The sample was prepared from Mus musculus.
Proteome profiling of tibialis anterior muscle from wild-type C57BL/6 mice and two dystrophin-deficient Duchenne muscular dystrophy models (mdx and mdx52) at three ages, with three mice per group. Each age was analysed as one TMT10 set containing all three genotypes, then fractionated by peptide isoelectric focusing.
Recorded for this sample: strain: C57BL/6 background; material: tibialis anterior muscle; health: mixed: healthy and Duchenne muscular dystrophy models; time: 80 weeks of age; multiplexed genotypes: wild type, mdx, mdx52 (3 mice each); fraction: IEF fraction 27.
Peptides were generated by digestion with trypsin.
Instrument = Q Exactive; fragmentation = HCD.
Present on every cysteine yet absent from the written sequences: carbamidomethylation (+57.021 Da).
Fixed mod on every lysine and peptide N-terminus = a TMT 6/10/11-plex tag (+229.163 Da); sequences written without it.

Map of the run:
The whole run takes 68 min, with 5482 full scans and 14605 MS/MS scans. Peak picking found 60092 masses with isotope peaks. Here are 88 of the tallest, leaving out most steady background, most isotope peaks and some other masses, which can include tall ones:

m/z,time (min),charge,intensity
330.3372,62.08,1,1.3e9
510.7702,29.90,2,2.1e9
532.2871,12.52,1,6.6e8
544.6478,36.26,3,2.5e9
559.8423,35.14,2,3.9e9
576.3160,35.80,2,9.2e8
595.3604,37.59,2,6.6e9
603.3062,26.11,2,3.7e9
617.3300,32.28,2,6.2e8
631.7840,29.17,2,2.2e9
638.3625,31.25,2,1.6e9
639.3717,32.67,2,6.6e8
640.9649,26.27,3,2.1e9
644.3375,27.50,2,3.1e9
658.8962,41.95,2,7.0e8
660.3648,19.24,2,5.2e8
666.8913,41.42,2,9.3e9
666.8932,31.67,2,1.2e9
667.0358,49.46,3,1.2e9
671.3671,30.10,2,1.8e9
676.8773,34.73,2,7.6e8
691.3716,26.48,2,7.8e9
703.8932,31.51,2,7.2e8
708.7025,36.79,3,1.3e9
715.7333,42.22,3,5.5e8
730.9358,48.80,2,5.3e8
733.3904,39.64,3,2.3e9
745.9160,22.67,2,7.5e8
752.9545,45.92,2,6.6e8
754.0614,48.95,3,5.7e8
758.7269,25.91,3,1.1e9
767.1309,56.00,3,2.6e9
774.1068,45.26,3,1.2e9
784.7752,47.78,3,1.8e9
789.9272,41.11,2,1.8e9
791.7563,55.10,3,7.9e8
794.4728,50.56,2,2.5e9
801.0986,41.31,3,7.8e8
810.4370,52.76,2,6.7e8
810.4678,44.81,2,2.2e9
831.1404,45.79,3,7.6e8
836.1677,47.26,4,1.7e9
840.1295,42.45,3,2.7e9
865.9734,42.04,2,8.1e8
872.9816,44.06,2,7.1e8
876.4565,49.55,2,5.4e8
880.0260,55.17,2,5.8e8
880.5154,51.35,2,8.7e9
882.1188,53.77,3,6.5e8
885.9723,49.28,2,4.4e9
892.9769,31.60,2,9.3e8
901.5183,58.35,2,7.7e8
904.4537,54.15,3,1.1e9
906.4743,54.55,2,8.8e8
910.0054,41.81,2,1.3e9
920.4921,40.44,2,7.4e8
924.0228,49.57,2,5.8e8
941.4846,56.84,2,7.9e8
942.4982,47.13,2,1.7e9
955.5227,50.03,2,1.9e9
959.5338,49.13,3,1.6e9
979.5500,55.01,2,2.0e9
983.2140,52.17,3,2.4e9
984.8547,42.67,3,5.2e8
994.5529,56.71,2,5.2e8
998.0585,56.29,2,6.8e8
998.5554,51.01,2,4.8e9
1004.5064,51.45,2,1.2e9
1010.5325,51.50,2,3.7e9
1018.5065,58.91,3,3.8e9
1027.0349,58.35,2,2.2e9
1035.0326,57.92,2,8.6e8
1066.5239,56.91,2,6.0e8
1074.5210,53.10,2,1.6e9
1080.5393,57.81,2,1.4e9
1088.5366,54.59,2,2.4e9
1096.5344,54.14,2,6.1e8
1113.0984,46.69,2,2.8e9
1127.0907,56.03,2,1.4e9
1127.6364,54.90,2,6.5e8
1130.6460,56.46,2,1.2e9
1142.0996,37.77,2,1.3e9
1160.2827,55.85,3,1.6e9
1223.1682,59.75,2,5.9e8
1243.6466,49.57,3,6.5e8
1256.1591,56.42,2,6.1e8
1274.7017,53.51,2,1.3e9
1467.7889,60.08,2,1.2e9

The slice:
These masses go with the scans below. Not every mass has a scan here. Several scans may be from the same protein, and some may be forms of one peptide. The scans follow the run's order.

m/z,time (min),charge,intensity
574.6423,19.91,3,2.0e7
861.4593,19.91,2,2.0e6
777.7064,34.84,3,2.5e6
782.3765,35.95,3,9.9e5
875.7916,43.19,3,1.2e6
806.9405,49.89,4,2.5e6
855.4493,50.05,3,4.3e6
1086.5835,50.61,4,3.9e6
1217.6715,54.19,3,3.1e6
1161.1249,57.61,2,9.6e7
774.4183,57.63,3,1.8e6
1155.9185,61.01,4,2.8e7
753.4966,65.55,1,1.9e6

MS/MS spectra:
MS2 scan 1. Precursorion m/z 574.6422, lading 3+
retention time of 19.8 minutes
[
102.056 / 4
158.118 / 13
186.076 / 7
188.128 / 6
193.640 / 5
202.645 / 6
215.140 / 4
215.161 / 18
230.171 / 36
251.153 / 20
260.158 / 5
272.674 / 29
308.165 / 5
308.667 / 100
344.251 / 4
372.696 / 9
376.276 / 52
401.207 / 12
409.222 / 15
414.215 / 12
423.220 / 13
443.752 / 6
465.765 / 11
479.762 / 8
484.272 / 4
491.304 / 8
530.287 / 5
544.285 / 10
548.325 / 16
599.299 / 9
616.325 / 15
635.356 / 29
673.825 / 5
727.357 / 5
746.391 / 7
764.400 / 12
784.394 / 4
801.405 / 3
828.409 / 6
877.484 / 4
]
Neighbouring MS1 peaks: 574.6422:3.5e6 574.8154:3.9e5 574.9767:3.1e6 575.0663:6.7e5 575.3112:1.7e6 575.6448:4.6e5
Interpretation: RDDQTLESGDK
Match confidence: near certain
Alternative assignments: none close
Ions assigned:
* 376.276 = y1
* 491.304 = y2
* 548.325 = y3
* 635.356 = y4
* 764.400 = y5
* 877.484 = y6
* 193.640 = b1^2
* 251.153 = b2^2
* 616.325 = b3
* 308.667 = b3^2
* 372.696 = b4^2
* 423.220 = b5^2
* 479.762 = b6^2
* 544.285 = b7^2
* 673.825 = b10^2
* 746.391 = y5-H2O
* 484.272 = b2-NH3
* 599.299 = b3-NH3
* 727.357 = b4-NH3
* 828.409 = b5-NH3
* 414.215 = b5-H2O^2
* 215.140 = int. TL
* 102.056 = imm(E)
* 230.171 = intact tag

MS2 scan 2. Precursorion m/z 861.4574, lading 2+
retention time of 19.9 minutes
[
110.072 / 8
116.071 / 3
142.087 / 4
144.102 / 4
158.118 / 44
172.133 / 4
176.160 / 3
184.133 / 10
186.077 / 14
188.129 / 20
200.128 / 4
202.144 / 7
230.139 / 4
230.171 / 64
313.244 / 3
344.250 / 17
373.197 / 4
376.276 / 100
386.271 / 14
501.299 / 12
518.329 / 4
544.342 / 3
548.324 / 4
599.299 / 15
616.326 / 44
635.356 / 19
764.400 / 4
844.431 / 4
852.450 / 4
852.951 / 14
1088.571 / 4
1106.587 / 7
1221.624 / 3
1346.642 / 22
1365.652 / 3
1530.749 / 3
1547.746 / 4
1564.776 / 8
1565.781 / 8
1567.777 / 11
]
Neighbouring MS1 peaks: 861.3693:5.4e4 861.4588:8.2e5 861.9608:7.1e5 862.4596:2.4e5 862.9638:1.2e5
The same neutral mass as scan 1, in a different charge state and at about the same time. The peaks in common include that scan's b3, y1, y3, y4 and y5.
Interpretation: RDDQTLESGDK
Match confidence: near certain
Alternative assignments: none close
Ions assigned:
* 376.276 = y1
* 548.324 = y3
* 635.356 = y4
* 764.400 = y5
* 1106.587 = y8
* 1221.624 = y9
* 386.271 = b1
* 501.299 = b2
* 616.326 = b3
* 1346.642 = b10
* 1088.571 = y8-H2O
* 599.299 = b3-NH3
* 852.450 = p-H2O^2
* 852.951 = p-NH3^2
* 230.171 = intact tag

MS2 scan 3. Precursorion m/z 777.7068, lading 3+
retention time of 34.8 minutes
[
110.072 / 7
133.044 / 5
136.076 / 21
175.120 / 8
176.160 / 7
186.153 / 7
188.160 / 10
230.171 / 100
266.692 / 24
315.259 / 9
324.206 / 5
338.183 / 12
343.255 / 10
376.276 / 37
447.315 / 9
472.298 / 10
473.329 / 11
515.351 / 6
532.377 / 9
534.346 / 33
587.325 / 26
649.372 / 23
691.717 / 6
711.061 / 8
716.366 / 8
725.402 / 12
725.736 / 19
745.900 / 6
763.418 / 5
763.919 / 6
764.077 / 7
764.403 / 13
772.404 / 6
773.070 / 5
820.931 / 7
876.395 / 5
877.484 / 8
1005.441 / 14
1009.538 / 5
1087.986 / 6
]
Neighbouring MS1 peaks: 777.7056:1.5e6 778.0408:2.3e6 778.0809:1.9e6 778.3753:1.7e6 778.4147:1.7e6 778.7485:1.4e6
Interpretation: LEDECEYACGVEDRK
Match confidence: near certain
Alternative assignments: none close
Ions assigned:
* 376.276 = y1
* 532.377 = y2
* 266.692 = y2^2
* 324.206 = y3^2
* 343.255 = b1
* 472.298 = b2
* 587.325 = b3
* 716.366 = b4
* 876.395 = b5
* 1005.441 = b6
* 515.351 = y2-NH3
* 315.259 = a1
* 133.044 = imm(C(cam))
* 136.076 = imm(Y)
* 230.171 = intact tag

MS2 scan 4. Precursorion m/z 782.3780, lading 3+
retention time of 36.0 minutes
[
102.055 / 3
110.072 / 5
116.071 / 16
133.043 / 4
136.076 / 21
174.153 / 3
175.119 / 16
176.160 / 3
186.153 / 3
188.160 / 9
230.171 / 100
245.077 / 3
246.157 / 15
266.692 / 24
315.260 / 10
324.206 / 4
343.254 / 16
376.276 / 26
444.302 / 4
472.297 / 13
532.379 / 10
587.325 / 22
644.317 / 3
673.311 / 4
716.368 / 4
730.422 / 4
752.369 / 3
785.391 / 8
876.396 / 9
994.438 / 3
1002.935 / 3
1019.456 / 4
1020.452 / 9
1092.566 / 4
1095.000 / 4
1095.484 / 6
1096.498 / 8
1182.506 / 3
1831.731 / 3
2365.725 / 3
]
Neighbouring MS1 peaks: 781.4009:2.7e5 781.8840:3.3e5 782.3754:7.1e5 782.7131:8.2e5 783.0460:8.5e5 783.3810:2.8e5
Against scan 3, this peptide measures about 14.01 Da heavier. Recurring here: that scan's b2, b3, b4, b5, y1, y2, y2^2 and y3^2. Shifted by that mass: scan 3's b6 to 1019.456.
Interpretation: LEDECE(+14.02)YACGVEDRK
Match confidence: very likely
Alternative assignments: none close
Ions assigned:
* 376.276 = y1
* 532.379 = y2
* 266.692 = y2^2
* 324.206 = y3^2
* 1092.566 = y7
* 343.254 = b1
* 472.297 = b2
* 587.325 = b3
* 716.368 = b4
* 876.396 = b5
* 1019.456 = b6
* 315.260 = a1
* 444.302 = a2
* 245.077 = int. ED
* 102.055 = imm(E)
* 133.043 = imm(C(cam))
* 136.076 = imm(Y)
* 230.171 = intact tag

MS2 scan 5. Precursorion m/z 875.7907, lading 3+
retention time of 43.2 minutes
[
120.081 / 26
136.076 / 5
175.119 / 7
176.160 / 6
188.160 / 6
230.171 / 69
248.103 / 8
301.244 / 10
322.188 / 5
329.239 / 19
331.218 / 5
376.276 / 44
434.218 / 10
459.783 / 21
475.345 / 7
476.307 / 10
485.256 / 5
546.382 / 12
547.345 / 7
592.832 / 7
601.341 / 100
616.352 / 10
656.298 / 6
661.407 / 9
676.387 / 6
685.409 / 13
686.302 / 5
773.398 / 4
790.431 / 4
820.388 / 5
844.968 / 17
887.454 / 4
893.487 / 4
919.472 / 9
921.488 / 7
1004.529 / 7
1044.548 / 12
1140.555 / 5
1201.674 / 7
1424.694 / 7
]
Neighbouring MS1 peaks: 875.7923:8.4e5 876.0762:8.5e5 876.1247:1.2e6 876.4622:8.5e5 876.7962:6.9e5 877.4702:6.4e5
Interpretation: VFAENEYGIGDPGETRDAVK
Match confidence: near certain
Alternative assignments: none close
Ions assigned:
* 376.276 = y1
* 475.345 = y2
* 546.382 = y3
* 661.407 = y4
* 459.783 = y6^2
* 1201.674 = y9
* 601.341 = y9^2
* 329.239 = b1
* 476.307 = b2
* 547.345 = b3
* 676.387 = b4
* 790.431 = b5
* 919.472 = b6
* 1424.694 = b11
* 592.832 = y9-NH3^2
* 1140.555 = y19-NH3^2
* 773.398 = b5-NH3
* 301.244 = a1
* 656.298 = int. PGETRD
* 120.081 = imm(F)
* 136.076 = imm(Y)
* 230.171 = intact tag

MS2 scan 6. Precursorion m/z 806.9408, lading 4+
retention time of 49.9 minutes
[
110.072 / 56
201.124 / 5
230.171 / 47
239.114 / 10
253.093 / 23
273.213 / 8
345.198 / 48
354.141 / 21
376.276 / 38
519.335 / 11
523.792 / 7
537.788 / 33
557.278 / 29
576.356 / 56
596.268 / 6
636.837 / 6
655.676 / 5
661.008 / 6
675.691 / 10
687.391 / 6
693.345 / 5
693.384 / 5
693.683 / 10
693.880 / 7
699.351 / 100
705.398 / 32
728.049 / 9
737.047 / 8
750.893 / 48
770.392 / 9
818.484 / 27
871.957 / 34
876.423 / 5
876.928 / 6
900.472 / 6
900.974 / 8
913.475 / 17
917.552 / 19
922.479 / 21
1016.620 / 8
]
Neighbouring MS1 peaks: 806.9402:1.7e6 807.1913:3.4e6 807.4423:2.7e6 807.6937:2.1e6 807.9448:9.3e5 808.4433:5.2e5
Interpretation: DPDCKPTIDLETHDIVVIEGE(+14.02)K
Match confidence: very likely
Alternative assignments: none close
Ions assigned:
* 376.276 = y1
* 519.335 = y2
* 576.356 = y3
* 705.398 = y4
* 818.484 = y5
* 917.552 = y6
* 1016.620 = y7
* 345.198 = b1
* 557.278 = b3
* 537.788 = b5^2
* 636.837 = b7^2
* 693.384 = b8^2
* 750.893 = b9^2
* 871.957 = b11^2
* 922.479 = b12^2
* 661.008 = b13^3
* 699.351 = b14^3
* 737.047 = b15^3
* 687.391 = y4-H2O
* 913.475 = b12-H2O^2
* 239.114 = int. TH
* 253.093 = int. HD
* 354.141 = int. THD
* 110.072 = imm(H)
* 230.171 = intact tag
* 693.880 = b8^2 iso1

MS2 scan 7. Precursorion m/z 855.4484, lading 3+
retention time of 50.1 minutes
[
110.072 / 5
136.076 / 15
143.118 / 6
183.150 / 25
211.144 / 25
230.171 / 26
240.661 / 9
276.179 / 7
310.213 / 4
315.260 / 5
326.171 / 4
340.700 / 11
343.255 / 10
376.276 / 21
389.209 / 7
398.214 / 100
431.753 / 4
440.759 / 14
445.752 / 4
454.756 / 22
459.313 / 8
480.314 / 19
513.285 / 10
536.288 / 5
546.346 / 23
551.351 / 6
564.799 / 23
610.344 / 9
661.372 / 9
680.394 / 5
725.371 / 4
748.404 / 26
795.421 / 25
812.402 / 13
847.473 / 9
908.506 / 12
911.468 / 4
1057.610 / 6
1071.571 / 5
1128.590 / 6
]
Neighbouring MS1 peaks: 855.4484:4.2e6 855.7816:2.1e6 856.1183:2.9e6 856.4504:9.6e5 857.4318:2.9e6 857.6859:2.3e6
Interpretation: IHAEN(+0.98)LYGISDPLVSDSM(+15.99)K
Match confidence: near certain
Alternative assignments: none close
Ions assigned:
* 376.276 = y1
* 610.344 = y3
* 725.371 = y4
* 812.402 = y5
* 911.468 = y6
* 343.255 = b1
* 480.314 = b2
* 240.661 = b2^2
* 551.351 = b3
* 276.179 = b3^2
* 680.394 = b4
* 340.700 = b4^2
* 795.421 = b5
* 398.214 = b5^2
* 908.506 = b6
* 454.756 = b6^2
* 1071.571 = b7
* 536.288 = b7^2
* 1128.590 = b8
* 564.799 = b8^2
* 459.313 = y2-CH4SO
* 546.346 = y3-CH4SO
* 661.372 = y4-CH4SO
* 748.404 = y5-CH4SO
* 847.473 = y6-CH4SO
* 1057.610 = y8-CH4SO
* 389.209 = b5-H2O^2
* 445.752 = b6-H2O^2
* 315.260 = a1
* 183.150 = int. PL-CO
* 211.144 = int. PL
* 310.213 = int. PLV
* 326.171 = int. DPL
* 110.072 = imm(H)
* 136.076 = imm(Y)
* 230.171 = intact tag

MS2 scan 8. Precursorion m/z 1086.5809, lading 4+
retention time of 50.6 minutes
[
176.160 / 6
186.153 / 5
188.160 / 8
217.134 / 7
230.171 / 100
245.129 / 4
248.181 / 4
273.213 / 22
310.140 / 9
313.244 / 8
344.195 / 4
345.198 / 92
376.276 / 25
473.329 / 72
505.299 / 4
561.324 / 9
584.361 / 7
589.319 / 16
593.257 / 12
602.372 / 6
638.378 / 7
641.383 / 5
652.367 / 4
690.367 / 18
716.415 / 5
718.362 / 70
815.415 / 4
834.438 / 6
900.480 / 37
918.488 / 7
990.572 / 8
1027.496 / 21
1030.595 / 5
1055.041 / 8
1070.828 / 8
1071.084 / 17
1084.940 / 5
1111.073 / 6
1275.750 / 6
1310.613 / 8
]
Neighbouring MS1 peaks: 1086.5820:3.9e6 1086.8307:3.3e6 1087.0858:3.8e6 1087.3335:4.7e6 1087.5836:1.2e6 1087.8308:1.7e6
Interpretation: DPFEPPDAPDKPIVEDVTSNSM(+15.99)LVKW(+15.99)NEPK
Match confidence: toss-up
Alternative assignments: none close
Ions assigned:
* 376.276 = y1
* 473.329 = y2
* 602.372 = y3
* 716.415 = y4
* 918.488 = y5
* 1275.750 = y6
* 638.378 = y6^2
* 345.198 = b1
* 589.319 = b3
* 718.362 = b4
* 815.415 = b5
* 1027.496 = b7
* 1310.613 = b10
* 834.438 = b11^2
* 1111.073 = b16^2
* 584.361 = y3-H2O
* 900.480 = y5-H2O
* 561.324 = a3
* 690.367 = a4
* 217.134 = int. PF-CO
* 245.129 = int. PF
* 310.140 = int. PPD
* 593.257 = int. PPDAPD
* 641.383 = int. APDK
* 230.171 = intact tag

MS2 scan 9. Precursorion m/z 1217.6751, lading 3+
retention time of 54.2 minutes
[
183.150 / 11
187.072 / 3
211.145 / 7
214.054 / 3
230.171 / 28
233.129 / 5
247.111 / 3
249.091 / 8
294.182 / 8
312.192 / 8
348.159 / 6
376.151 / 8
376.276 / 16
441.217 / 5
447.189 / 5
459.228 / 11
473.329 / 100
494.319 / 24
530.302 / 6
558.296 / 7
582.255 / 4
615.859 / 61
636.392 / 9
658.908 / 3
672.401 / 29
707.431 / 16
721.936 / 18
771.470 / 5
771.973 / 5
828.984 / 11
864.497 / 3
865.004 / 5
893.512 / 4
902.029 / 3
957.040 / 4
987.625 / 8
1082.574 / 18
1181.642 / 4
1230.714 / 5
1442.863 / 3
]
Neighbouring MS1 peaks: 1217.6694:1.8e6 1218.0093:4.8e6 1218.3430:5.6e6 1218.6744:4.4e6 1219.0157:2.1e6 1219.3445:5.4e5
Interpretation: IKTADQDLVVDAGQPLTM(+15.99)VVPYDAYPK
Match confidence: near certain
Alternative assignments: none close
Ions assigned:
* 376.276 = y1
* 473.329 = y2
* 636.392 = y3
* 707.431 = y4
* 1082.574 = y7
* 1181.642 = y8
* 987.625 = b5
* 494.319 = b5^2
* 1230.714 = b7
* 615.859 = b7^2
* 672.401 = b8^2
* 1442.863 = b9
* 721.936 = b9^2
* 771.470 = b10^2
* 828.984 = b11^2
* 864.497 = b12^2
* 957.040 = b14^2
* 183.150 = int. PL-CO
* 187.072 = int. AD
* 211.145 = int. PL
* 247.111 = int. M(+15.99)V
* 249.091 = int. TM(+15.99)
* 294.182 = int. PLT-H2O
* 312.192 = int. PLT
* 348.159 = int. TM(+15.99)V
* 376.151 = int. PYD
* 447.189 = int. PYDA
* 459.228 = int. PLTM(+15.99)
* 558.296 = int. PLTM(+15.99)V
* 230.171 = intact tag
* 771.973 = b10^2 iso1
* 865.004 = b12^2 iso1

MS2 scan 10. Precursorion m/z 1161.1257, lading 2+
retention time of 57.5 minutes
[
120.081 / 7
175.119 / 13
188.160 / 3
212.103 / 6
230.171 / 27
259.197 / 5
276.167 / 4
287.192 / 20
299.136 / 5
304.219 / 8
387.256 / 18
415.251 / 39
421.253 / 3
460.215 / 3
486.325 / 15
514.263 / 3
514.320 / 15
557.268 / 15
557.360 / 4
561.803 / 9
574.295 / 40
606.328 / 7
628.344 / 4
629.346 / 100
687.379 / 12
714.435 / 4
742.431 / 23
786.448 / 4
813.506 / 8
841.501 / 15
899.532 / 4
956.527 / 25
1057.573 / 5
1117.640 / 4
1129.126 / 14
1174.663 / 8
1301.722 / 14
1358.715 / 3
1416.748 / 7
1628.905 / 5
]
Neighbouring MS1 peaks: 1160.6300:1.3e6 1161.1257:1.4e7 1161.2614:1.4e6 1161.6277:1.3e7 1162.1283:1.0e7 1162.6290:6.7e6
Interpretation: GQVDLVDTM(+15.99)AFLVIPNSTR
Match confidence: near certain
Alternative assignments: none close
Ions assigned:
* 175.119 = y1
* 276.167 = y2
* 574.295 = y5
* 687.379 = y6
* 786.448 = y7
* 899.532 = y8
* 1117.640 = y10
* 287.192 = b1
* 415.251 = b2
* 514.320 = b3
* 629.346 = b4
* 742.431 = b5
* 841.501 = b6
* 956.527 = b7
* 1057.573 = b8
* 460.215 = y4-NH3
* 557.268 = y5-NH3
* 1301.722 = y12-CH4SO
* 1416.748 = y13-CH4SO
* 1628.905 = y15-CH4SO
* 1358.715 = b11-CH4SO
* 259.197 = a1
* 387.256 = a2
* 486.325 = a3
* 714.435 = a5
* 813.506 = a6
* 1129.126 = p-CH4SO^2
* 212.103 = int. PN
* 299.136 = int. PNS
* 120.081 = imm(F)
* 230.171 = intact tag

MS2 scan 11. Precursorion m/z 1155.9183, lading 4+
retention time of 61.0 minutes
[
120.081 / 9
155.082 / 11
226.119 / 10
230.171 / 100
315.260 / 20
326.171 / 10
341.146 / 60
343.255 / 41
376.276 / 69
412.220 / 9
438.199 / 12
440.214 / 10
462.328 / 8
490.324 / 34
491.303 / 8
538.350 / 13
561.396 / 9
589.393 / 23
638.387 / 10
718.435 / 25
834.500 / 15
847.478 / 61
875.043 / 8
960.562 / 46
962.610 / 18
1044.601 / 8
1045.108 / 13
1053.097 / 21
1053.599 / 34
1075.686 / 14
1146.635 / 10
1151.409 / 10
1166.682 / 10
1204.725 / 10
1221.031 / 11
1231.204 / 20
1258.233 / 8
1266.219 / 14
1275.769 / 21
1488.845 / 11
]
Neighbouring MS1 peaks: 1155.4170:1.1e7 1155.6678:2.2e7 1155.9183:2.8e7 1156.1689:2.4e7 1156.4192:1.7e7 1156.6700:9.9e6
Interpretation: LFVEEIPVEIIRPPQDILEAPGADVIFLAELNKDK via the M+2 peak
Match confidence: very likely
Alternative assignments: none close
Ions assigned:
* 376.276 = y1
* 491.303 = y2
* 962.610 = y4
* 1075.686 = y5
* 538.350 = y5^2
* 1204.725 = y6
* 1275.769 = y7
* 638.387 = y7^2
* 1044.601 = y15^2
* 343.255 = b1
* 490.324 = b2
* 589.393 = b3
* 718.435 = b4
* 847.478 = b5
* 960.562 = b6
* 834.500 = b12^2
* 1053.097 = b16^2
* 1266.219 = b20^2
* 315.260 = a1
* 462.328 = a2
* 561.396 = a3
* 155.082 = int. PG
* 226.119 = int. PQ
* 326.171 = int. PVE
* 341.146 = int. PQD
* 438.199 = int. PPQD
* 440.214 = int. PGADV
* 120.081 = imm(F)
* 230.171 = intact tag
* 1045.108 = y15^2 iso1
* 1053.599 = b16^2 iso1

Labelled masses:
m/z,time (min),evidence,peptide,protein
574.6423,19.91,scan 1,RDDQTLESGDK,Ttn
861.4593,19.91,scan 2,RDDQTLESGDK,Ttn
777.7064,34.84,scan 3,LEDECEYACGVEDRK,Ttn
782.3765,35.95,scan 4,LEDECE(+14.02)YACGVEDRK,Ttn
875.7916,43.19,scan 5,VFAENEYGIGDPGETRDAVK,Ttn
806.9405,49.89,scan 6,DPDCKPTIDLETHDIVVIEGE(+14.02)K,Ttn
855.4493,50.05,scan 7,IHAEN(+0.98)LYGISDPLVSDSM(+15.99)K,Ttn
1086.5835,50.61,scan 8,DPFEPPDAPDKPIVEDVTSNSM(+15.99)LVKW(+15.99)NEPK (only a guess),"Ttn, if the peptide is right"
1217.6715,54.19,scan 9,IKTADQDLVVDAGQPLTM(+15.99)VVPYDAYPK,Ttn
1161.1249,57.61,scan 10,GQVDLVDTM(+15.99)AFLVIPNSTR,Ttn
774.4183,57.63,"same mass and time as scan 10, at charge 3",GQVDLVDTM(+15.99)AFLVIPNSTR,Ttn
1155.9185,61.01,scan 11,LFVEEIPVEIIRPPQDILEAPGADVIFLAELNKDK via the M+2 peak,Ttn
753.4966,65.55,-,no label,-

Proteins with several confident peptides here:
- Scans 1, 2, 3, 4, 5, 6, 7, 9, 10 and 11: 8 peptides of Titin (Ttn, A2ASS6). These scans cover residues 14375-14385, 14675-14689, 14694-14728, 14791-14817, 16171-16192, 18775-18793, 20441-20459 and 21649-21668 of its 35213 residues. Scan 8 may belong here too.